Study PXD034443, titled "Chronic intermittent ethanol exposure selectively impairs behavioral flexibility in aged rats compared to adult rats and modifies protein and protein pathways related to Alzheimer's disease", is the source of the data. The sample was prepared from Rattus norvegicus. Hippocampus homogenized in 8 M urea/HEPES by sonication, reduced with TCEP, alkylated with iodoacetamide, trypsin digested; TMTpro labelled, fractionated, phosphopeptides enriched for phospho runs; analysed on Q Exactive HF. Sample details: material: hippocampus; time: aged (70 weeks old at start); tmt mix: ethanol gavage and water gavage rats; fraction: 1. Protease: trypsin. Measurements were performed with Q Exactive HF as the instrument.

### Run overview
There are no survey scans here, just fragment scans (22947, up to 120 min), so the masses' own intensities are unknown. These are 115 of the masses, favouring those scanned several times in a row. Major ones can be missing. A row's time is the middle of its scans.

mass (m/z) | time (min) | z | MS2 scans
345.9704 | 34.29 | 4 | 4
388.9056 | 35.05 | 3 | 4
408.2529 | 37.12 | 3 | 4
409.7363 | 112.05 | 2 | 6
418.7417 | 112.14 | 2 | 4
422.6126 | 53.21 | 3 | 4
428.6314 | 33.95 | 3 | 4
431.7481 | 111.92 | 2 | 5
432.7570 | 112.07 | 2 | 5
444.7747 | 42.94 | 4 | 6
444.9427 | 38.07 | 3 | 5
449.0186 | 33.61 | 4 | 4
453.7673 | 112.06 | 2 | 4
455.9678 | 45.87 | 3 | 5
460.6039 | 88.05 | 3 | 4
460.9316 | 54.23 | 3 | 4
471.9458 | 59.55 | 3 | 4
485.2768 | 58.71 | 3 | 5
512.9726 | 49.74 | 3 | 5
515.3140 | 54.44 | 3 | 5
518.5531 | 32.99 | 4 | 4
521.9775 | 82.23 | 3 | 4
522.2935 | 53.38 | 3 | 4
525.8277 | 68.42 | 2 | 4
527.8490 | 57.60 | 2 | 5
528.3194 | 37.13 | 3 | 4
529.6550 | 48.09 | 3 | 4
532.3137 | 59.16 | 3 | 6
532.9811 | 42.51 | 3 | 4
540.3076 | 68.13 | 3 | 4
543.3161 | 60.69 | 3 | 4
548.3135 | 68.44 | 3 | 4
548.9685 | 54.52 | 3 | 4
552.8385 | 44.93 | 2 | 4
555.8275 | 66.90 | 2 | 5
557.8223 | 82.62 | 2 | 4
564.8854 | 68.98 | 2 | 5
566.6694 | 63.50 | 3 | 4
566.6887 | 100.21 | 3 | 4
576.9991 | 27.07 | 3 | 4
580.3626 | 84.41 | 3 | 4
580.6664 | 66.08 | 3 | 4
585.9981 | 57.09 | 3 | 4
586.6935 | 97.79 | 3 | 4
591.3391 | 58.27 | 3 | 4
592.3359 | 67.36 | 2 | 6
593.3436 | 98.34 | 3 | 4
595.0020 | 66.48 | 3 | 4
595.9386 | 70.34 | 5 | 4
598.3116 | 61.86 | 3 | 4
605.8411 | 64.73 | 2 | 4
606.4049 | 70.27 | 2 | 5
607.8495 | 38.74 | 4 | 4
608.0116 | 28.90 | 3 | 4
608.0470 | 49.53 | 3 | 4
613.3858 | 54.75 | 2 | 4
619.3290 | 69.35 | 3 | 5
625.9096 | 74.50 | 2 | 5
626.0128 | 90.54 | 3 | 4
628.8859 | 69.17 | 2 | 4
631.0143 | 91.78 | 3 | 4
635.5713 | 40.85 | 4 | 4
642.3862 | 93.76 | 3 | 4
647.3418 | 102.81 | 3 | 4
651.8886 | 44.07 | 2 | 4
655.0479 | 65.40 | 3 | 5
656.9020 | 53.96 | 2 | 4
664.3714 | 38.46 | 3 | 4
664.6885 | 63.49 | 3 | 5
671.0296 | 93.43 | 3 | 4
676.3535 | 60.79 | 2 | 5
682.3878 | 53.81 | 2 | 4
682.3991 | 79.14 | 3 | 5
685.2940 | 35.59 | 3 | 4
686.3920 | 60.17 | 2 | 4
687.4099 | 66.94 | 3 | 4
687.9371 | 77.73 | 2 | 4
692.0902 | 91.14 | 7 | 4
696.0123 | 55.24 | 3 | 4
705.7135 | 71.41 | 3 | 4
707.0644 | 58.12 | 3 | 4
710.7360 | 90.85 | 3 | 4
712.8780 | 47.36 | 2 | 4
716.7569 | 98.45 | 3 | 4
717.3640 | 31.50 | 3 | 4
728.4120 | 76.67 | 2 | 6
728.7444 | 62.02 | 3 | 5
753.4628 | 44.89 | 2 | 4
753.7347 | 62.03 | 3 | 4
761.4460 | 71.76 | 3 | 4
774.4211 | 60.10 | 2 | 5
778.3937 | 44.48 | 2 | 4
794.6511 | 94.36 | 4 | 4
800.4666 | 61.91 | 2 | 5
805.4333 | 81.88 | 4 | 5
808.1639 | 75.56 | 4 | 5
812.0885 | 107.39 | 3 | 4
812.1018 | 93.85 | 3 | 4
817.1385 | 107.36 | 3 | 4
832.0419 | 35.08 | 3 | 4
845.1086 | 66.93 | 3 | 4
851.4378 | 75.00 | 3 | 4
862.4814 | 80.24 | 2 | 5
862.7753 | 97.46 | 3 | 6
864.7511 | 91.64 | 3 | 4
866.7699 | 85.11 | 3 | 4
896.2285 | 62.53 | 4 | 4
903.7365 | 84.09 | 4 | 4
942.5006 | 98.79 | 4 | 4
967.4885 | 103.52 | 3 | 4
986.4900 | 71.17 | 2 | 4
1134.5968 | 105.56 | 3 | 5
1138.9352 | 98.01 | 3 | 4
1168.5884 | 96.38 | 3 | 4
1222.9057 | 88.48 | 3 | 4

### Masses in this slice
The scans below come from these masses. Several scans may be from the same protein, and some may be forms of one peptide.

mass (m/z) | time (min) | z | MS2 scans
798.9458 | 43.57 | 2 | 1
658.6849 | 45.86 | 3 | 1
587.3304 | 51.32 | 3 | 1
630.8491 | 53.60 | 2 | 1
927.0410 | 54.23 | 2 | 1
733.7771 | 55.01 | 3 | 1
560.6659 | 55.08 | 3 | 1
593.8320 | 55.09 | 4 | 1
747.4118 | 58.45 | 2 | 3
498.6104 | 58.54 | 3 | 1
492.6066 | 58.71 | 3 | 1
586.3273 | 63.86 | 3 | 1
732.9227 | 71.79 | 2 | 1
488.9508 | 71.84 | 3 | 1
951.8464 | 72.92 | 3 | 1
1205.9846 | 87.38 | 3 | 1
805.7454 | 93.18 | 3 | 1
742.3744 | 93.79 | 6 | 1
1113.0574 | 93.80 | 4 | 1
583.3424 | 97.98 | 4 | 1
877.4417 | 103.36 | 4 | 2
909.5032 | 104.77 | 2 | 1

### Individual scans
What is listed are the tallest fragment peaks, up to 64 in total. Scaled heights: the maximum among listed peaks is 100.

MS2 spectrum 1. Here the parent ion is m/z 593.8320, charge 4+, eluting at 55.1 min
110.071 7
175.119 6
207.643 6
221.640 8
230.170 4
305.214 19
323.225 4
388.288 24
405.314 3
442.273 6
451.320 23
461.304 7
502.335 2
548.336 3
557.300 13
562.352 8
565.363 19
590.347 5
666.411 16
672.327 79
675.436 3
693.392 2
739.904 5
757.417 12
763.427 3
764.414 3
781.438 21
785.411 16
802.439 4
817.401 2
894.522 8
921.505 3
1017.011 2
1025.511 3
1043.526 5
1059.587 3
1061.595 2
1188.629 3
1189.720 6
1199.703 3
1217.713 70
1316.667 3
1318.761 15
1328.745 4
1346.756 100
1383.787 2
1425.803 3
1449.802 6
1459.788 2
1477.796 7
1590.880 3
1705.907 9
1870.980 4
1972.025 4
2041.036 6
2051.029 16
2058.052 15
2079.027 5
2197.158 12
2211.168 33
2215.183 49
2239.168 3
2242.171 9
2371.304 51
Fragment matches: 451.32 [y1], 565.36 [y2], 666.41 [y3], 781.44 [y4], 894.52 [y5], 442.27 [b1], 221.64 [b1²⁺], 557.30 [b2], 672.33 [b3], 785.41 [b4], 1217.71 [b5], 1346.76 [b6], 1477.80 [b7], 1590.88 [b8], 1705.91 [b9], 548.34 [y2-NH3], 763.43 [y4-H2O], 764.41 [y4-NH3], 1199.70 [b5-H2O], 1328.75 [b6-H2O], 1459.79 [b7-H2O], 757.42 [a4], 1189.72 [a5], 1318.76 [a6], 1449.80 [a7], 2371.30 [precursor], 562.35 [int. K[+304.2071]E], 675.44 [int. LK[+304.2071]E], 693.39 [int. K[+304.2071]EM], 110.07 [H immonium], 305.21 [whole tag]
Best candidate: [+304.2071]-HDDLK[+304.2071]EMLDTNK[+304.2071] selected as M+1
Certainty: very high
Source protein: AP-3 complex subunit beta (Ap3b2, A0ABK0LE23)

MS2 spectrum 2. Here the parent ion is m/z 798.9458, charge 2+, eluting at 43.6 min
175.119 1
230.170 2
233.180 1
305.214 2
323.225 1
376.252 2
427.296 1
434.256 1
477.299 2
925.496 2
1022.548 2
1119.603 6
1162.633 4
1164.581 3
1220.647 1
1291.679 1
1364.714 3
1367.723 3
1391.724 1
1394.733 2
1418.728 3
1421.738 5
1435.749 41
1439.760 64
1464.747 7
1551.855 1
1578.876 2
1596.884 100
Fragment matches: 1596.88 [precursor], 305.21 [whole tag]
Best candidate: [+304.2071]-EGGTVVYGGK[+304.2071] plus a sodium ion in place of a proton (+21.982 Da), site not determined
Certainty: low
Other contenders: [+304.2071]-ATTSGSRVNSGVR selected as M+1 - very low
The evidence is split between these peptides.
Source protein: Alpha-aminoadipic semialdehyde dehydrogenase (Aldh7a1, Q64057), if the peptide is right

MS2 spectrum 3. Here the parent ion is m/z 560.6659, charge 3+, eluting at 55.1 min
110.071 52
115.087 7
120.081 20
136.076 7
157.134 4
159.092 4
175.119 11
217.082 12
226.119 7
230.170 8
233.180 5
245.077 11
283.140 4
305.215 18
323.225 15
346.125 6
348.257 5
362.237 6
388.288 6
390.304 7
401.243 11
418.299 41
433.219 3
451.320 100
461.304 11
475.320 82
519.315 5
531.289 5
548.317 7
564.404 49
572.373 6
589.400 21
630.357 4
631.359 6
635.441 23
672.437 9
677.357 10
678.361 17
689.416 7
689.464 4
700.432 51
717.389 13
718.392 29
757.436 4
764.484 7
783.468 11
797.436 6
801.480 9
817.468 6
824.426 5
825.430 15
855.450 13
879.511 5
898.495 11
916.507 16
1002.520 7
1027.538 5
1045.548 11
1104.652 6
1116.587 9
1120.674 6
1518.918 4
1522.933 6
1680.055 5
Fragment matches: 451.32 [y1], 564.40 [y2], 635.44 [y3], 764.48 [y4], 879.51 [y5], 418.30 [b1], 475.32 [b2], 572.37 [b3], 700.43 [b4], 801.48 [b5], 916.51 [b6], 1045.55 [b7], 1116.59 [b8], 783.47 [b5-H2O], 898.50 [b6-H2O], 1027.54 [b7-H2O], 390.30 [a1], 672.44 [a4], 217.08 [int. TD], 226.12 [int. PQ], 245.08 [int. DE], 283.14 [int. GPQ], 346.13 [int. TDE], 305.22 [whole tag]
Best candidate: [+304.2071]-LGPQTDEAIK[+304.2071]
Certainty: very high
Source protein: Ferrochelatase (Fech, A0A8I6GEM4)

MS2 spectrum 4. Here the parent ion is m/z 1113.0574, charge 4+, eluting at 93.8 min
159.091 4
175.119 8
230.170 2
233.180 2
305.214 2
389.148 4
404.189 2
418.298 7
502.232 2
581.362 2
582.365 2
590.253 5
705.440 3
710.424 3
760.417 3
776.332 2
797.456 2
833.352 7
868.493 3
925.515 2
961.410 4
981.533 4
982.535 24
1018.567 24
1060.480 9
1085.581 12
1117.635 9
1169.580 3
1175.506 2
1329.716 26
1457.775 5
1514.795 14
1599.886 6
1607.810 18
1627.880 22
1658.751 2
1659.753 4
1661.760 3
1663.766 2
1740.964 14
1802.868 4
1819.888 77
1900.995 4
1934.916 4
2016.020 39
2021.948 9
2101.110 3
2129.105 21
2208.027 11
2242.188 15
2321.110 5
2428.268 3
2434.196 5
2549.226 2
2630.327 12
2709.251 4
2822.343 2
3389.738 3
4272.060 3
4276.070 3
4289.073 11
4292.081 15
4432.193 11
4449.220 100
Fragment matches: 175.12 [y1], 404.19 [y3], 590.25 [y5], 776.33 [y6], 833.35 [y7], 961.41 [y8], 1060.48 [y9], 1175.51 [y10], 1607.81 [y11], 1819.89 [y13], 1934.92 [y14], 2021.95 [y15], 2208.03 [y16], 2321.11 [y17], 2434.20 [y18], 2549.23 [y19], 2709.25 [y20], 2822.34 [y21], 418.30 [b1], 705.44 [b3], 1018.57 [b6], 1117.64 [b7], 1329.72 [b9], 1457.78 [b10], 1514.80 [b11], 1627.88 [b12], 1740.96 [b13], 1901.00 [b14], 2016.02 [b15], 2129.11 [b16], 2242.19 [b17], 2428.27 [b18], 2630.33 [b20], 3389.74 [b24], 1802.87 [y13-NH3], 1599.89 [a12], 2101.11 [a16], 4449.22 [precursor], 389.15 [int. LC[+57.0215]D], 502.23 [int. LLC[+57.0215]D], 760.42 [int. DPDK[+304.2071]], 159.09 [W immonium], 305.21 [whole tag]
Best candidate: [+304.2071]-IMRPTDVPDQGLLC[+57.0215]DLLWSDPDK[+304.2071]DVQGWGENDR
Certainty: very high
Source protein: Serine/threonine-protein phosphatase PP1-alpha catalytic subunit (Ppp1ca, P62138)

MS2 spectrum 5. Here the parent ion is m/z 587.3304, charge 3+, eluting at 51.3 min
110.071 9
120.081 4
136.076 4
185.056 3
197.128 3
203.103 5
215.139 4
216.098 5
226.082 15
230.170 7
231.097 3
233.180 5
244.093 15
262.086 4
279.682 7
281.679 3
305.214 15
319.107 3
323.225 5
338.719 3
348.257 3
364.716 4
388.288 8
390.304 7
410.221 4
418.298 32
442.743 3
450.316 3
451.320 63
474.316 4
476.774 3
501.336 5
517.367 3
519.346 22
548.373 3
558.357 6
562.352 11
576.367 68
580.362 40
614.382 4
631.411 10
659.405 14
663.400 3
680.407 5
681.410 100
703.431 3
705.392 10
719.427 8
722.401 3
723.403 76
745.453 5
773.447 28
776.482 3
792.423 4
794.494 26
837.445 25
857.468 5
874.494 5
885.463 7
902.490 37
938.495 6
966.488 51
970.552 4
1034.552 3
Fragment matches: 451.32 [y1], 580.36 [y2], 681.41 [y3], 794.49 [y4], 418.30 [b1], 519.35 [b2], 576.37 [b3], 723.40 [b4], 837.45 [b5], 966.49 [b6], 562.35 [y2-H2O], 281.68 [y2-H2O²⁺], 663.40 [y3-H2O], 776.48 [y4-H2O], 501.34 [b2-H2O], 558.36 [b3-H2O], 659.41 [b4-CH4SO], 705.39 [b4-H2O], 773.45 [b5-CH4SO], 902.49 [b6-CH4SO], 390.30 [a1], 548.37 [a3], 938.50 [a6], 197.13 [int. IT-H2O], 203.10 [int. TE-CO], 215.14 [int. IT], 216.10 [int. NE-CO], 226.08 [int. NE-H2O], 231.10 [int. TE], 244.09 [int. NE], 262.09 [int. M[+15.9949]N], 319.11 [int. GM[+15.9949]N], 305.21 [whole tag]
Best candidate: [+304.2071]-LTGM[+15.9949]NEITEK[+304.2071]
Certainty: very high
Source protein: AP-3 complex subunit beta (Ap3b2, A0ABK0LE23)

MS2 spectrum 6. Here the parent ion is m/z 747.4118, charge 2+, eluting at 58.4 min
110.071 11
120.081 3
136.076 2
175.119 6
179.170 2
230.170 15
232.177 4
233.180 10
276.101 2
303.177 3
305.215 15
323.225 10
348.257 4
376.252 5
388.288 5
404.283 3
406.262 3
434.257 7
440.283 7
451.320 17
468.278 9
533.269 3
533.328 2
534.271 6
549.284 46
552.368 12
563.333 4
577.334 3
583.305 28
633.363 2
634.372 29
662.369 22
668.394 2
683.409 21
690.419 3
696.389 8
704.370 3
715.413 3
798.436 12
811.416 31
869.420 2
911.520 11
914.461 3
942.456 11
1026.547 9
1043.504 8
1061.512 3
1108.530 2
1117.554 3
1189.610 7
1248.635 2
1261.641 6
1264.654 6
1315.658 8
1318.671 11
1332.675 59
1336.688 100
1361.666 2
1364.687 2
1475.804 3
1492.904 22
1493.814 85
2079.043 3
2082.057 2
Fragment matches: 451.32 [y1], 552.37 [y2], 683.41 [y3], 798.44 [y4], 911.52 [y5], 1026.55 [y6], 468.28 [b1], 583.31 [b2], 696.39 [b3], 811.42 [b4], 942.46 [b5], 1043.50 [b6], 440.28 [a1], 668.39 [a3], 914.46 [a5], 1493.81 [precursor], 136.08 [Y immonium], 305.22 [whole tag]
Best candidate: [+304.2071]-YDIDMTK[+304.2071]
Certainty: very high
Source protein: NADH dehydrogenase [ubiquinone] iron-sulfur protein 8, mitochondrial (Ndufs8, A0A8I6AL00)

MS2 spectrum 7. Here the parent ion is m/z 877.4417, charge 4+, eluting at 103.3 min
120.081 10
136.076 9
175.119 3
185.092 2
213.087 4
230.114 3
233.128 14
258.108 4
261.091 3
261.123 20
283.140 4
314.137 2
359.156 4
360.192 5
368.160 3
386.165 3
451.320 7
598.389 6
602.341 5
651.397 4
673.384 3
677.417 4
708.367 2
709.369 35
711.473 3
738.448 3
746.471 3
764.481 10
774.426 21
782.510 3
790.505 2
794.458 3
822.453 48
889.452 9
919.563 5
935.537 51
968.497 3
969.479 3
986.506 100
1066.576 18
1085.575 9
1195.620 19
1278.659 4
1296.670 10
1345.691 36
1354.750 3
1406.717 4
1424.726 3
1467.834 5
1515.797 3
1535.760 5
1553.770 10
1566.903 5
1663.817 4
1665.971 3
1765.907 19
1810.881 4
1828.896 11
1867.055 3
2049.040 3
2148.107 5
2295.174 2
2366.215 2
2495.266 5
Fragment matches: 175.12 [y1], 602.34 [y4], 673.38 [y5], 774.43 [y6], 889.45 [y7], 986.51 [y8], 1085.58 [y9], 1345.69 [y11], 1515.80 [y13], 709.37 [b4], 822.45 [b5], 935.54 [b6], 1066.58 [b7], 1195.62 [b8], 1296.67 [b9], 1424.73 [b10], 1553.77 [b11], 1828.90 [b13], 968.50 [y8-H2O], 969.48 [y8-NH3], 1278.66 [b9-H2O], 1406.72 [b10-H2O], 1535.76 [b11-H2O], 1663.82 [b12-H2O], 1810.88 [b13-H2O], 794.46 [a5], 185.09 [int. PD-CO], 213.09 [int. PD], 230.11 [int. TQ], 233.13 [int. PY-CO], 258.11 [int. QE], 261.09 [int. ME], 261.12 [int. PY], 314.14 [int. PDT], 359.16 [int. ETQ], 360.19 [int. PYV], 368.16 [int. FYG], 386.17 [int. QEQ], 120.08 [F immonium], 136.08 [Y immonium]
Best candidate: [+304.2071]-STTDILMETQEQFYGLPYVPDTAWQLR
Certainty: very high
Source protein: Mitochondrial intermediate peptidase (Mipep, Q01992)

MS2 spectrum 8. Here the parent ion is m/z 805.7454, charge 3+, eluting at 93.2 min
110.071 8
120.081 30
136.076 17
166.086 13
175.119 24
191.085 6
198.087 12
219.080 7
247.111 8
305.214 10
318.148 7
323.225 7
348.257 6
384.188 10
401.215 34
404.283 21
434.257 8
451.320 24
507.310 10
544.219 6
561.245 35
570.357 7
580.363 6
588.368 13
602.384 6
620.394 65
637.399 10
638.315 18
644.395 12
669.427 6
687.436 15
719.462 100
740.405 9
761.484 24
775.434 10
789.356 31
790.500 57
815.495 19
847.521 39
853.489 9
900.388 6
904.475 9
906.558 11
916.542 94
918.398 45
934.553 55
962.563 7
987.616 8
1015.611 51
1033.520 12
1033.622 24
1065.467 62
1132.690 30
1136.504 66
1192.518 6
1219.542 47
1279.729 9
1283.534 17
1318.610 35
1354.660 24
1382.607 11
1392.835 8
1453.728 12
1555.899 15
Fragment matches: 175.12 [y1], 401.22 [y3], 561.25 [y4], 789.36 [y6], 918.40 [y7], 1065.47 [y8], 1136.50 [y9], 1283.53 [y10], 1382.61 [y11], 507.31 [b2], 620.39 [b3], 719.46 [b4], 790.50 [b5], 847.52 [b6], 934.55 [b7], 1033.62 [b8], 1132.69 [b9], 1279.73 [b10], 384.19 [y3-NH3], 544.22 [y4-NH3], 900.39 [y7-H2O], 1219.54 [y10-CH4SO], 1318.61 [y11-CH4SO], 602.38 [b3-H2O], 916.54 [b7-H2O], 1015.61 [b8-H2O], 906.56 [a7], 191.09 [int. M[+15.9949]A-CO], 219.08 [int. M[+15.9949]A], 247.11 [int. VM[+15.9949]], 318.15 [int. VM[+15.9949]A], 120.08 [F immonium], 305.21 [whole tag]
Best candidate: [+304.2071]-TTLVAGSVVM[+15.9949]AFEEVC[+57.0215]PER
Certainty: very high
Source protein: AP-3 complex subunit beta (Ap3b2, A0ABK0LE23)

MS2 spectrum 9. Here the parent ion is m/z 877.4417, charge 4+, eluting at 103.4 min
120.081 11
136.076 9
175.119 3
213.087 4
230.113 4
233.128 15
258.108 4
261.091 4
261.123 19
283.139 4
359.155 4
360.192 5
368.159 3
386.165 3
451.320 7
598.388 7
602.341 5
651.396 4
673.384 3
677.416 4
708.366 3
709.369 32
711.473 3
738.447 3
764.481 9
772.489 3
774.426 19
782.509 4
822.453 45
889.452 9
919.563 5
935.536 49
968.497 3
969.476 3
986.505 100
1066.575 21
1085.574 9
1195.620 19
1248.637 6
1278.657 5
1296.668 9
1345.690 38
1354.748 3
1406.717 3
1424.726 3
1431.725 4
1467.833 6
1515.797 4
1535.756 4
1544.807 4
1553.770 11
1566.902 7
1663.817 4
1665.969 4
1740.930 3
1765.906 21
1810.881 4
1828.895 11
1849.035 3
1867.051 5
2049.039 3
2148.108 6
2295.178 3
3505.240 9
Same precursor as scan 7 and at about the same time. Recurring here: that scan's y4, y5, y6, y7, y8, y9, y11 and y13.
Fragment matches: 175.12 [y1], 602.34 [y4], 673.38 [y5], 774.43 [y6], 889.45 [y7], 986.51 [y8], 1085.57 [y9], 1248.64 [y10], 1345.69 [y11], 1515.80 [y13], 709.37 [b4], 822.45 [b5], 935.54 [b6], 1066.58 [b7], 1195.62 [b8], 1296.67 [b9], 1424.73 [b10], 1553.77 [b11], 1828.90 [b13], 968.50 [y8-H2O], 969.48 [y8-NH3], 1278.66 [b9-H2O], 1406.72 [b10-H2O], 1535.76 [b11-H2O], 1663.82 [b12-H2O], 1810.88 [b13-H2O], 213.09 [int. PD], 230.11 [int. TQ], 233.13 [int. PY-CO], 258.11 [int. QE], 261.09 [int. ME], 261.12 [int. PY], 359.16 [int. ETQ], 360.19 [int. PYV], 368.16 [int. FYG], 386.17 [int. QEQ], 120.08 [F immonium], 136.08 [Y immonium]
Best candidate: [+304.2071]-STTDILMETQEQFYGLPYVPDTAWQLR
Certainty: very high
Source protein: Mitochondrial intermediate peptidase (Mipep, Q01992)

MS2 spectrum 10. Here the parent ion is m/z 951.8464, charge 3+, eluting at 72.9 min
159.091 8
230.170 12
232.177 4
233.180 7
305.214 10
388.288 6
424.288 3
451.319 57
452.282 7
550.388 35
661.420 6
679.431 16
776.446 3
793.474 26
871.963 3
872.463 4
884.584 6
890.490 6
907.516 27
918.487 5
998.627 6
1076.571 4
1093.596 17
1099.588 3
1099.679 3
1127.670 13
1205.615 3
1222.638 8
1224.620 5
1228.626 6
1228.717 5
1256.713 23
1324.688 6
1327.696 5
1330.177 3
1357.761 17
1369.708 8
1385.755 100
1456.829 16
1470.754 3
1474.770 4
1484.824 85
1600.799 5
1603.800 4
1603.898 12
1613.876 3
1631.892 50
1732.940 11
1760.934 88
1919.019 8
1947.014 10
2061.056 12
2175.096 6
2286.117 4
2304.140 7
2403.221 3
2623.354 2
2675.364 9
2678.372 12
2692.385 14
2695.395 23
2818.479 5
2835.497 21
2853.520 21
Fragment matches: 451.32 [y1], 550.39 [y2], 679.43 [y3], 793.47 [y4], 907.52 [y5], 1093.60 [y6], 1222.64 [y7], 1369.71 [y8], 452.28 [b1], 884.58 [b2], 998.63 [b3], 1127.67 [b4], 1256.71 [b5], 1385.76 [b6], 1484.82 [b7], 1631.89 [b8], 1760.93 [b9], 1947.01 [b10], 2061.06 [b11], 2175.10 [b12], 2304.14 [b13], 2403.22 [b14], 661.42 [y3-H2O], 776.45 [y4-NH3], 890.49 [y5-NH3], 1076.57 [y6-NH3], 1205.62 [y7-NH3], 1613.88 [b8-H2O], 871.96 [b9-H2O²⁺], 872.46 [b9-NH3²⁺], 2286.12 [b13-H2O], 424.29 [a1], 1099.68 [a4], 1228.72 [a5], 1357.76 [a6], 1456.83 [a7], 1603.90 [a8], 1732.94 [a9], 1919.02 [a10], 2853.52 [precursor], 159.09 [W immonium], 305.21 [whole tag]
Best candidate: [+304.2071]-FK[+304.2071]NEEEVFEWNNEVK[+304.2071]
Certainty: very high
Source protein: Alpha-aminoadipic semialdehyde dehydrogenase (Aldh7a1, Q64057)

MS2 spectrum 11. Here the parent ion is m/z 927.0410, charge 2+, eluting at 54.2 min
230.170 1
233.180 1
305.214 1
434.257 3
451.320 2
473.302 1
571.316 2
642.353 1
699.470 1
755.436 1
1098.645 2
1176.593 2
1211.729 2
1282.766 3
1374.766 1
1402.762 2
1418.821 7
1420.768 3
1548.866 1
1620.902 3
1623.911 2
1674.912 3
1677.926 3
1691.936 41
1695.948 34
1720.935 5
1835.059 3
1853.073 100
Fragment matches: 451.32 [y1], 1098.65 [y7], 1211.73 [y8], 1282.77 [y9], 434.26 [b1], 571.32 [b2], 642.35 [b3], 755.44 [b4], 1176.59 [b8], 1402.76 [b10], 1374.77 [a10], 1853.07 [precursor], 305.21 [whole tag]
Best candidate: [+304.2071]-EHALAQAELLK[+304.2071] plus a sodium ion in place of a proton (+21.982 Da), site not determined
Certainty: low
Source protein: Secretory carrier-associated membrane protein 1 (Scamp1, P56603), if the peptide is right

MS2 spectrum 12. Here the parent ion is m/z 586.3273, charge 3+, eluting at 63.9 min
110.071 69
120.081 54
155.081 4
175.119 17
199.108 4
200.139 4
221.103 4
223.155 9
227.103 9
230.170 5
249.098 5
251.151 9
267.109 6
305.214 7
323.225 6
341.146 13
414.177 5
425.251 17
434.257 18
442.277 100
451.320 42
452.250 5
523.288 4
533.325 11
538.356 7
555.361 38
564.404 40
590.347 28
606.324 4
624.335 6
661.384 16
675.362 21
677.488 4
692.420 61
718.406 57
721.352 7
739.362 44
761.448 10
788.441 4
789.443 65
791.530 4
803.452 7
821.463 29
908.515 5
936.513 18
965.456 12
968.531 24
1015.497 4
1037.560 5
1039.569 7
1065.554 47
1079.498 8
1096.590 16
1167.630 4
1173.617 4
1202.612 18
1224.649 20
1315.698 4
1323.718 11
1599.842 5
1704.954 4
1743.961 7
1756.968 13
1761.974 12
Fragment matches: 175.12 [y1], 442.28 [y4], 555.36 [y5], 692.42 [y6], 821.46 [y7], 968.53 [y8], 1039.57 [y9], 1096.59 [y10], 1167.63 [y11], 1224.65 [y12], 1323.72 [y13], 434.26 [b1], 533.33 [b2], 590.35 [b3], 661.38 [b4], 718.41 [b5], 789.44 [b6], 936.51 [b7], 1065.55 [b8], 1202.61 [b9], 1315.70 [b10], 425.25 [y4-NH3], 803.45 [y7-H2O], 761.45 [a6], 908.52 [a7], 1037.56 [a8], 1756.97 [precursor], 155.08 [int. PG], 223.16 [int. HL-CO], 249.10 [int. EH-H2O], 251.15 [int. HL], 267.11 [int. EH], 414.18 [int. FEH], 110.07 [H immonium], 120.08 [F immonium], 305.21 [whole tag]
Best candidate: [+304.2071]-EVGAGAFEHLPGLR
Certainty: very high
Source protein: Trophoblast glycoprotein (Tpbg, Q5PQV5)

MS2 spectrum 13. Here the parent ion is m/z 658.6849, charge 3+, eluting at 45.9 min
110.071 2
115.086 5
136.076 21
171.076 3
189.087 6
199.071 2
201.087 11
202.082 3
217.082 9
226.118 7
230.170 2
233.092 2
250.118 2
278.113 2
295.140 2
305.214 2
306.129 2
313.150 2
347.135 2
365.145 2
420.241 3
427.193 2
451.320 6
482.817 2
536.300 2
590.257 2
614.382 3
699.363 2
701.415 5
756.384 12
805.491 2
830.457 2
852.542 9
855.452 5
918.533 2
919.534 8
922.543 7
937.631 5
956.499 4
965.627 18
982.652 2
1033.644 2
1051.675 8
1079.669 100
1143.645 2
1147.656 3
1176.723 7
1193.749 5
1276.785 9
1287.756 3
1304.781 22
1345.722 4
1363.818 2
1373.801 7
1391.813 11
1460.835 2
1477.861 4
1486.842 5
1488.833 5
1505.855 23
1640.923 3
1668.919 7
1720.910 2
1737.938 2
Fragment matches: 306.13 [y3], 420.24 [b1], 852.54 [b2], 965.63 [b3], 1079.67 [b4], 1176.72 [b5], 1304.78 [b6], 1391.81 [b7], 1505.86 [b8], 1668.92 [b9], 201.09 [y2-H2O], 1287.76 [b6-NH3], 1373.80 [b7-H2O], 1488.83 [b8-NH3], 1737.94 [b10-H2O], 937.63 [a3], 1051.68 [a4], 1276.79 [a6], 1363.82 [a7], 1477.86 [a8], 1640.92 [a9], 189.09 [int. SE-CO], 199.07 [int. SE-H2O], 202.08 [int. SN], 217.08 [int. SE], 226.12 [int. PQ], 250.12 [int. NY-CO], 278.11 [int. NY], 295.14 [int. PQS-H2O], 313.15 [int. PQS], 347.14 [int. SNY-H2O], 365.15 [int. SNY], 427.19 [int. NPQS], 590.26 [int. PQSNY], 136.08 [Y immonium], 305.21 [whole tag]
Best candidate: [+304.2071]-DK[+304.2071]LNPQSNYSEA
Certainty: high
Source protein: Neuropilin-1 (Nrp1, Q9QWJ9)

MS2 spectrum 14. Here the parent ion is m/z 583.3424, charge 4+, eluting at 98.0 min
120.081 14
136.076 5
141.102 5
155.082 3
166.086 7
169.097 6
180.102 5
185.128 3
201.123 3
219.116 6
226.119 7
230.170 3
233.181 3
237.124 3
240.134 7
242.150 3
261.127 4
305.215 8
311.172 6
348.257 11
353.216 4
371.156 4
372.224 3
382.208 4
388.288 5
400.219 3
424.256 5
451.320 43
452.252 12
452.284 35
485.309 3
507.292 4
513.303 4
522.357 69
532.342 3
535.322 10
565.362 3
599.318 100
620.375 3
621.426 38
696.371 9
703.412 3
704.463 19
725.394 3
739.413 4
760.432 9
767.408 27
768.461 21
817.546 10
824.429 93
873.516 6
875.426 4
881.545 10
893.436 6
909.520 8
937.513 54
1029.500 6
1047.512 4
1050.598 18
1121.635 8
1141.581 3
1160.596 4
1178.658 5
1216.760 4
Fragment matches: 451.32 [y1], 522.36 [y2], 621.43 [y3], 768.46 [y4], 881.55 [y5], 452.28 [b1], 599.32 [b2], 696.37 [b3], 767.41 [b4], 824.43 [b5], 937.51 [b6], 1050.60 [b7], 1121.64 [b8], 1178.66 [b9], 704.46 [y4-CH4SO], 817.55 [y5-CH4SO], 1216.76 [y10-CH4SO], 535.32 [b2-CH4SO], 703.41 [b4-CH4SO], 760.43 [b5-CH4SO], 873.52 [b6-CH4SO], 739.41 [a4], 909.52 [a6], 141.10 [int. PA-CO], 169.10 [int. PA], 185.13 [int. IA], 201.12 [int. SL], 226.12 [int. PAG], 242.15 [int. AGL], 261.13 [int. LM[+15.9949]], 120.08 [F immonium], 305.22 [whole tag]
Best candidate: [+304.2071]-FM[+15.9949]PAGLIAGASLLM[+15.9949]VAK[+304.2071]
Certainty: very high
Source protein: Transmembrane protein 14C (Tmem14c, F7FLK4)

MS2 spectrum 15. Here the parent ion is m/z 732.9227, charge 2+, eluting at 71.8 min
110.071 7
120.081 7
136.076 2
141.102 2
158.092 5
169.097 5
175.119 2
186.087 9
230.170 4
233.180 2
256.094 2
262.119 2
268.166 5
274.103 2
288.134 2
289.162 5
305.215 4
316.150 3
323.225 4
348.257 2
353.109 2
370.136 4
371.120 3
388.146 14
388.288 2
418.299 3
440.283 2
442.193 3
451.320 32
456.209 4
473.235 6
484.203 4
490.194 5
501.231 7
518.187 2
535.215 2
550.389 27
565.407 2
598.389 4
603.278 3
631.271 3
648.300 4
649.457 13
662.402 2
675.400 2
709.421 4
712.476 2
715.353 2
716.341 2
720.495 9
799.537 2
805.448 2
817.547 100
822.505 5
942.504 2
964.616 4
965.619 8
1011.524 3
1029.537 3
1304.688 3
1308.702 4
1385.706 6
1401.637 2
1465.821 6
Fragment matches: 451.32 [y1], 550.39 [y2], 649.46 [y3], 720.50 [y4], 817.55 [y5], 964.62 [y6], 186.09 [b2], 388.15 [b4], 501.23 [b5], 648.30 [b6], 256.09 [b3-NH3], 370.14 [b4-H2O], 371.12 [b4-NH3], 484.20 [b5-NH3], 631.27 [b6-NH3], 158.09 [a2], 473.24 [a5], 141.10 [int. PA-CO], 169.10 [int. PA], 268.17 [int. PAV], 274.10 [int. ASD], 316.15 [int. SDL], 120.08 [F immonium], 305.22 [whole tag]
Best candidate: NASDLFPAVVK[+304.2071]
Certainty: very high
Source protein: AP-3 complex subunit beta (Ap3b2, A0ABK0LE23)

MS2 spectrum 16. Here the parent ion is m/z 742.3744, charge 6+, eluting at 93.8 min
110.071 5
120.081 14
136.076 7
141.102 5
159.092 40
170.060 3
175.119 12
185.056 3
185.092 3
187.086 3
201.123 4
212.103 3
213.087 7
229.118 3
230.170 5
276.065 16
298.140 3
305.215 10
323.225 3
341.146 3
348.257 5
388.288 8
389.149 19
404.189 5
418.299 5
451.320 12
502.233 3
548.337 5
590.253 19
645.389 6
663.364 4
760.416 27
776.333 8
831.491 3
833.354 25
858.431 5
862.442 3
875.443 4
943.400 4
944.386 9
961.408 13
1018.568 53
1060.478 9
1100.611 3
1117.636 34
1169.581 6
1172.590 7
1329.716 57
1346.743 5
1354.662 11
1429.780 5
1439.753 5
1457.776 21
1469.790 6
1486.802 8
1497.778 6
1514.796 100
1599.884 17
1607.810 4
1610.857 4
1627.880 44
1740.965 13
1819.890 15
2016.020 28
The same neutral mass as scan 4, at another charge and at about the same time. Recurring here: scan 4's y3, y5, y6, y7, y8, y9, y11 and y13.
Fragment matches: 175.12 [y1], 404.19 [y3], 590.25 [y5], 776.33 [y6], 833.35 [y7], 961.41 [y8], 1060.48 [y9], 1607.81 [y11], 1819.89 [y13], 418.30 [b1], 1018.57 [b6], 1117.64 [b7], 1329.72 [b9], 1457.78 [b10], 1514.80 [b11], 1627.88 [b12], 1740.97 [b13], 2016.02 [b15], 943.40 [y8-H2O], 944.39 [y8-NH3], 1100.61 [b7-NH3], 1439.75 [b10-H2O], 1497.78 [b11-NH3], 1610.86 [b12-NH3], 1429.78 [a10], 1486.80 [a11], 1599.88 [a12], 185.09 [int. PD-CO], 201.12 [int. DL-CO], 213.09 [int. PD], 229.12 [int. DL], 276.07 [int. C[+57.0215]D], 341.15 [int. PDQ], 389.15 [int. LC[+57.0215]D], 502.23 [int. LLC[+57.0215]D], 548.34 [int. DK[+304.2071]], 645.39 [int. PDK[+304.2071]], 663.36 [int. DK[+304.2071]D], 760.42 [int. DPDK[+304.2071]], 159.09 [W immonium], 305.22 [whole tag]
Best candidate: [+304.2071]-IMRPTDVPDQGLLC[+57.0215]DLLWSDPDK[+304.2071]DVQGWGENDR
Certainty: very high
Source protein: Serine/threonine-protein phosphatase PP1-alpha catalytic subunit (Ppp1ca, P62138)

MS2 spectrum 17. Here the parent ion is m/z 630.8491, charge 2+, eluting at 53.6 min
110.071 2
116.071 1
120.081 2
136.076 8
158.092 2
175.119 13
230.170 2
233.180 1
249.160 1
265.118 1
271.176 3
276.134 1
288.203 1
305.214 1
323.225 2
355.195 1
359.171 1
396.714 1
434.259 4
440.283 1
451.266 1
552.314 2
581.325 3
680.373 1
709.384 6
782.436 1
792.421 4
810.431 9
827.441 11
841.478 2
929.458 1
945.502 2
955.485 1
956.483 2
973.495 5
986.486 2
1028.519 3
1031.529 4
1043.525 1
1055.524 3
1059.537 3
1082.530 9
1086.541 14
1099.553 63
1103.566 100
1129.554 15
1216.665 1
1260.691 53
Fragment matches: 175.12 [y1], 288.20 [y2], 451.27 [y3], 552.31 [y4], 680.37 [y5], 827.44 [y6], 434.26 [b1], 581.33 [b2], 709.38 [b3], 810.43 [b4], 973.50 [b5], 158.09 [y1-NH3], 271.18 [y2-NH3], 792.42 [b4-H2O], 955.49 [b5-H2O], 782.44 [a4], 945.50 [a5], 1260.69 [precursor], 120.08 [F immonium], 136.08 [Y immonium], 305.21 [whole tag], 956.48 [b5-H2O iso1]
Best candidate: [+304.2071]-EFQTYIR
Certainty: very high
Source protein: AP-3 complex subunit beta (Ap3b2, A0ABK0LE23)

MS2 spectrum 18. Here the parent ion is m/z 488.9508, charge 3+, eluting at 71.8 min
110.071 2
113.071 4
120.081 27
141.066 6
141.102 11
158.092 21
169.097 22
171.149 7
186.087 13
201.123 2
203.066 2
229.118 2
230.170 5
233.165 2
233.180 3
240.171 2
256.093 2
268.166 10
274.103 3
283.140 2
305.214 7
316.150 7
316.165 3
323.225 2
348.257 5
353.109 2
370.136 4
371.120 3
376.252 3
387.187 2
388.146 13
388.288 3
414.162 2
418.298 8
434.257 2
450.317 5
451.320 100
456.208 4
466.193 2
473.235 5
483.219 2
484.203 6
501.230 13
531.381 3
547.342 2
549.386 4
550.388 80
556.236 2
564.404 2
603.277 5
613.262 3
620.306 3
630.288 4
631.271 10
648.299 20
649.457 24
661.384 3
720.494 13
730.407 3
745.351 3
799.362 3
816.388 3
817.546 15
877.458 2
The same neutral mass as scan 15, at another charge and at about the same time. Recurring here: that scan's b4, b5, b6, y1, y2, y3, y4 and y5.
Fragment matches: 451.32 [y1], 550.39 [y2], 649.46 [y3], 720.49 [y4], 817.55 [y5], 186.09 [b2], 388.15 [b4], 501.23 [b5], 648.30 [b6], 745.35 [b7], 816.39 [b8], 256.09 [b3-NH3], 370.14 [b4-H2O], 371.12 [b4-NH3], 483.22 [b5-H2O], 484.20 [b5-NH3], 630.29 [b6-H2O], 631.27 [b6-NH3], 799.36 [b8-NH3], 158.09 [a2], 473.24 [a5], 620.31 [a6], 141.10 [int. PA-CO], 169.10 [int. PA], 201.12 [int. DL-CO], 203.07 [int. SD], 229.12 [int. DL], 268.17 [int. PAV], 274.10 [int. ASD], 316.15 [int. SDL], 316.17 [int. FPA], 387.19 [int. ASDL], 120.08 [F immonium], 305.21 [whole tag]
Best candidate: NASDLFPAVVK[+304.2071]
Certainty: very high
Source protein: AP-3 complex subunit beta (Ap3b2, A0ABK0LE23)

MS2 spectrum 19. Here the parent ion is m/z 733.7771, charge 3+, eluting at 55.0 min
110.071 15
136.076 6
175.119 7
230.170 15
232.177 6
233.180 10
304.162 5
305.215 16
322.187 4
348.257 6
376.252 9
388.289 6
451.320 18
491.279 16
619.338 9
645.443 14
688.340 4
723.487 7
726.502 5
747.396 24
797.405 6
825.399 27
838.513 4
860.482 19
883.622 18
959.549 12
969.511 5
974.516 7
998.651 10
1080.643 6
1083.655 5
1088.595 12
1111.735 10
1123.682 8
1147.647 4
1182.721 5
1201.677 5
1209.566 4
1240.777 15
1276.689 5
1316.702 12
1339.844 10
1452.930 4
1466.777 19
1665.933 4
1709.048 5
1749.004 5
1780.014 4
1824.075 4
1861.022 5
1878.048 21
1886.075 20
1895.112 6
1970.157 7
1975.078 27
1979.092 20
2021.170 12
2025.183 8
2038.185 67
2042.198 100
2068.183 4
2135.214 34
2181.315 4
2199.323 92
Fragment matches: 451.32 [y1], 883.62 [y2], 998.65 [y3], 1111.74 [y4], 1240.78 [y5], 1339.84 [y6], 1452.93 [y7], 1709.05 [y9], 1824.08 [y10], 376.25 [b1], 491.28 [b2], 619.34 [b3], 747.40 [b4], 860.48 [b5], 959.55 [b6], 1088.60 [b7], 1201.68 [b8], 1316.70 [b9], 1749.00 [b10], 348.26 [a1], 2199.32 [precursor], 305.22 [whole tag]
Best candidate: [+304.2071]-ADQQLVEIDK[+304.2071]K[+304.2071]
Certainty: very high
Source protein: Nipped-B protein (Nipbl, A0A0G2K0J4)

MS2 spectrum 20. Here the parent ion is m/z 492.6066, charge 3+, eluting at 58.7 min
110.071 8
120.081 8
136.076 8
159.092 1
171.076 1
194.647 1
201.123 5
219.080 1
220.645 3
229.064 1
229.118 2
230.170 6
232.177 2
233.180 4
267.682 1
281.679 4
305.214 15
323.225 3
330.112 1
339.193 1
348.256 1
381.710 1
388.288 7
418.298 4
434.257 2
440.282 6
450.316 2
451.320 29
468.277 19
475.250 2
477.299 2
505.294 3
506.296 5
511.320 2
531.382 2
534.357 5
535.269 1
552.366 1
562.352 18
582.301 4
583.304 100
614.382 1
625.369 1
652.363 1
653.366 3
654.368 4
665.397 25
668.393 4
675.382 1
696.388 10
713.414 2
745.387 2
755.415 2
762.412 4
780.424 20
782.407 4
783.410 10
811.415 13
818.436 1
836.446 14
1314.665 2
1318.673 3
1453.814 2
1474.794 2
Relative to scan 6, the neutral mass is about 18.01 Da lighter. Recurring here: that scan's b1, b2, b3, b4 and y1. Moved by the same mass: scan 6's y2 to 534.36, y3 to 665.40, y4 to 780.42.
Fragment matches: 451.32 [y1], 534.36 [y2], 267.68 [y2²⁺], 665.40 [y3], 780.42 [y4], 468.28 [b1], 583.30 [b2], 696.39 [b3], 811.42 [b4], 762.41 [y4-H2O], 381.71 [y4-H2O²⁺], 440.28 [a1], 668.39 [a3], 201.12 [int. DI-CO], 229.12 [int. DI], 330.11 [int. DMT[-18.0106]], 136.08 [Y immonium], 305.21 [whole tag]
Best candidate: [+304.2071]-YDIDMT[-18.0106]K[+304.2071]
Certainty: high
Source protein: NADH dehydrogenase [ubiquinone] iron-sulfur protein 8, mitochondrial (Ndufs8, A0A8I6AL00)

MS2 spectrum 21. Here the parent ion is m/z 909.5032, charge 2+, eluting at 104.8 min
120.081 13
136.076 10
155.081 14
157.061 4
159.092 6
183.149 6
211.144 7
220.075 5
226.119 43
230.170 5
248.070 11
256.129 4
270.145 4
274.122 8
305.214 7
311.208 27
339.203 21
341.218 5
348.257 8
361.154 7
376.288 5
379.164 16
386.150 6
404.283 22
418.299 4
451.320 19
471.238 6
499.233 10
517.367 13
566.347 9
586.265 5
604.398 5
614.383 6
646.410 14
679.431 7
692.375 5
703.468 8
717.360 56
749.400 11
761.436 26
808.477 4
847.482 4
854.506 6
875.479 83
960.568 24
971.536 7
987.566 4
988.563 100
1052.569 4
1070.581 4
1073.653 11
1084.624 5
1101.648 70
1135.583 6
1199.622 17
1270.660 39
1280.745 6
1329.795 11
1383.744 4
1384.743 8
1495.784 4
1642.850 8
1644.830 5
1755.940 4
Fragment matches: 379.16 [y3], 717.36 [y7], 404.28 [b1], 517.37 [b2], 646.41 [b3], 761.44 [b4], 875.48 [b5], 988.56 [b6], 1101.65 [b7], 361.15 [y3-H2O], 971.54 [b6-NH3], 1084.62 [b7-NH3], 376.29 [a1], 847.48 [a5], 960.57 [a6], 1073.65 [a7], 155.08 [int. PG], 183.15 [int. LP-CO], 211.14 [int. LP], 220.08 [int. C[+57.0215]S-CO], 226.12 [int. PGA], 248.07 [int. C[+57.0215]S], 274.12 [int. IC[+57.0215]], 339.20 [int. LPGA], 341.22 [int. NLL], 499.23 [int. PGAIC[+57.0215]], 586.27 [int. PGAIC[+57.0215]S], 305.21 [whole tag]
Best candidate: [+304.2071]-VLEDNLLPGAIC[+57.0215]SL
Certainty: very high
Source protein: Alpha-aminoadipic semialdehyde dehydrogenase (Aldh7a1, Q64057)

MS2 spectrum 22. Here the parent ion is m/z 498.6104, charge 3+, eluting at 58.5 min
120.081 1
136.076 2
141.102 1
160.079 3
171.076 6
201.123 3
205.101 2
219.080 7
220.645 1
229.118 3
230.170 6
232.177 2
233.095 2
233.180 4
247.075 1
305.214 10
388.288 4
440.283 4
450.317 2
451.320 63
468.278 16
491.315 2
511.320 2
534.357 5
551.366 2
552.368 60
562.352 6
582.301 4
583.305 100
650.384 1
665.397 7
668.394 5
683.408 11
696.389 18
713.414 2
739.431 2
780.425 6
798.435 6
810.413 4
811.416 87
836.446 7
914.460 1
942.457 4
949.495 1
Same neutral mass as scan 6, at another charge and at about the same time. Shared peaks include that scan's b2, b3, b4, b5, y1, y2, y3 and y4.
Fragment matches: 451.32 [y1], 552.37 [y2], 683.41 [y3], 798.44 [y4], 468.28 [b1], 583.31 [b2], 696.39 [b3], 811.42 [b4], 942.46 [b5], 534.36 [y2-H2O], 665.40 [y3-H2O], 780.43 [y4-H2O], 440.28 [a1], 668.39 [a3], 914.46 [a5], 201.12 [int. DI-CO], 205.10 [int. MT-CO], 219.08 [int. DM-CO], 229.12 [int. DI], 233.10 [int. MT], 247.08 [int. DM], 136.08 [Y immonium], 305.21 [whole tag]
Best candidate: [+304.2071]-YDIDMTK[+304.2071]
Certainty: very high
Source protein: NADH dehydrogenase [ubiquinone] iron-sulfur protein 8, mitochondrial (Ndufs8, A0A8I6AL00)

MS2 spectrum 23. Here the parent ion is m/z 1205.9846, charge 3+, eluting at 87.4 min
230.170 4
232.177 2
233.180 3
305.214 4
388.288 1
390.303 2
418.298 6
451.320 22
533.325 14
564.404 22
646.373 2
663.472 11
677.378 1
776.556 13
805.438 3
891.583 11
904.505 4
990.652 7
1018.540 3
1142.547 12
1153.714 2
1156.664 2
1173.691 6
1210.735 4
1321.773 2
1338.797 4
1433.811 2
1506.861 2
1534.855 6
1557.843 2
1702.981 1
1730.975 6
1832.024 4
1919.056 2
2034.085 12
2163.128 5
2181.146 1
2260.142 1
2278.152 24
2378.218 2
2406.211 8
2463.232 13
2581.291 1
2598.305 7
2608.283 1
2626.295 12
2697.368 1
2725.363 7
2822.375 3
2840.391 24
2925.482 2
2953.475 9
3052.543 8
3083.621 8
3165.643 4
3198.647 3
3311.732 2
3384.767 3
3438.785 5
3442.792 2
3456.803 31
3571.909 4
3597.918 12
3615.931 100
Fragment matches: 451.32 [y1], 564.40 [y2], 663.47 [y3], 776.56 [y4], 891.58 [y5], 990.65 [y6], 1153.71 [y7], 1210.74 [y8], 1338.80 [y9], 3083.62 [y25], 3198.65 [y26], 418.30 [b1], 533.33 [b2], 677.38 [b4], 805.44 [b5], 904.51 [b6], 1173.69 [b8], 1433.81 [b10], 1534.86 [b11], 1730.98 [b13], 1832.02 [b14], 1919.06 [b15], 2034.09 [b16], 2163.13 [b17], 2278.15 [b18], 2406.21 [b19], 2463.23 [b20], 2626.30 [b21], 2725.36 [b22], 2840.39 [b23], 2953.48 [b24], 3052.54 [b25], 3165.64 [b26], 1321.77 [y9-NH3], 1156.66 [b8-NH3], 2260.14 [b18-H2O], 2608.28 [b21-H2O], 2822.38 [b23-H2O], 390.30 [a1], 1506.86 [a11], 1702.98 [a13], 2378.22 [a19], 2598.31 [a21], 2697.37 [a22], 2925.48 [a24], 3615.93 [precursor], 305.21 [whole tag]
Best candidate: [+304.2071]-IDGSQVIRPYTPVTSDEDQGYVDLVIK[+304.2071]
Certainty: very high
Source protein: NADH-cytochrome b5 reductase 1 (Cyb5r1, Q5EB81)

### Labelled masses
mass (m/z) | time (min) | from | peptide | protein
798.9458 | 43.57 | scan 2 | [+304.2071]-EGGTVVYGGK[+304.2071] with a sodium ion in place of a proton (+21.982 Da); the site is not settled (only a guess) | Aldh7a1, if the peptide is right
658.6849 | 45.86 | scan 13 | [+304.2071]-DK[+304.2071]LNPQSNYSEA | Nrp1
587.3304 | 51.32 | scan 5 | [+304.2071]-LTGM[+15.9949]NEITEK[+304.2071] | Ap3b2
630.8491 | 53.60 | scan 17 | [+304.2071]-EFQTYIR | Ap3b2
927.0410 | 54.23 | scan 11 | [+304.2071]-EHALAQAELLK[+304.2071] with a sodium ion in place of a proton (+21.982 Da) (unlocalised) (only a guess) | Scamp1, if the peptide is right
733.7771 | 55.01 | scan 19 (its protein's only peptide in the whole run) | [+304.2071]-ADQQLVEIDK[+304.2071]K[+304.2071] | Nipbl (rests on one peptide)
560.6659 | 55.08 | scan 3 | [+304.2071]-LGPQTDEAIK[+304.2071] | Fech
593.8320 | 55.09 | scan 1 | [+304.2071]-HDDLK[+304.2071]EMLDTNK[+304.2071] selected as M+1 | Ap3b2
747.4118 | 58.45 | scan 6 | [+304.2071]-YDIDMTK[+304.2071] | Ndufs8
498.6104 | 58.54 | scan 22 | [+304.2071]-YDIDMTK[+304.2071] | Ndufs8
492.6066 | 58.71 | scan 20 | [+304.2071]-YDIDMT[-18.0106]K[+304.2071] | Ndufs8
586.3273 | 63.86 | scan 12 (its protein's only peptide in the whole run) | [+304.2071]-EVGAGAFEHLPGLR | Tpbg (rests on one peptide)
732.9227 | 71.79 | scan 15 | NASDLFPAVVK[+304.2071] | Ap3b2
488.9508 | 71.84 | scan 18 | NASDLFPAVVK[+304.2071] | Ap3b2
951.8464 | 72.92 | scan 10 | [+304.2071]-FK[+304.2071]NEEEVFEWNNEVK[+304.2071] | Aldh7a1
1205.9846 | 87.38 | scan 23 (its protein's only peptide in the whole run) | [+304.2071]-IDGSQVIRPYTPVTSDEDQGYVDLVIK[+304.2071] | Cyb5r1 (rests on one peptide)
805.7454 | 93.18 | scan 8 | [+304.2071]-TTLVAGSVVM[+15.9949]AFEEVC[+57.0215]PER | Ap3b2
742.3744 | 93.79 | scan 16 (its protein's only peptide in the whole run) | [+304.2071]-IMRPTDVPDQGLLC[+57.0215]DLLWSDPDK[+304.2071]DVQGWGENDR | Ppp1ca (rests on one peptide)
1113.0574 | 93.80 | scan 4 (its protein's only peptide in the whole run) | [+304.2071]-IMRPTDVPDQGLLC[+57.0215]DLLWSDPDK[+304.2071]DVQGWGENDR | Ppp1ca (rests on one peptide)
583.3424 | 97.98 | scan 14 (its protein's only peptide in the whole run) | [+304.2071]-FM[+15.9949]PAGLIAGASLLM[+15.9949]VAK[+304.2071] | Tmem14c (rests on one peptide)
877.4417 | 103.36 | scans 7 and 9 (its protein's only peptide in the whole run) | [+304.2071]-STTDILMETQEQFYGLPYVPDTAWQLR | Mipep (rests on one peptide)
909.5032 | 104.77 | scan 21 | [+304.2071]-VLEDNLLPGAIC[+57.0215]SL | Aldh7a1

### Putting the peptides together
- Scans 1, 5, 8, 15, 17 and 18: 5 peptides of AP-3 complex subunit beta (Ap3b2, A0ABK0LE23). These scans cover residues 82-93, 113-123, 238-256, 456-462 and 1032-1041 of its 1125 residues.
- Scans 10 and 21: 2 peptides of Alpha-aminoadipic semialdehyde dehydrogenase (Aldh7a1, Q64057). These scans cover residues 237-250 and 438-452 of its 539 residues. Scan 2 may belong here too.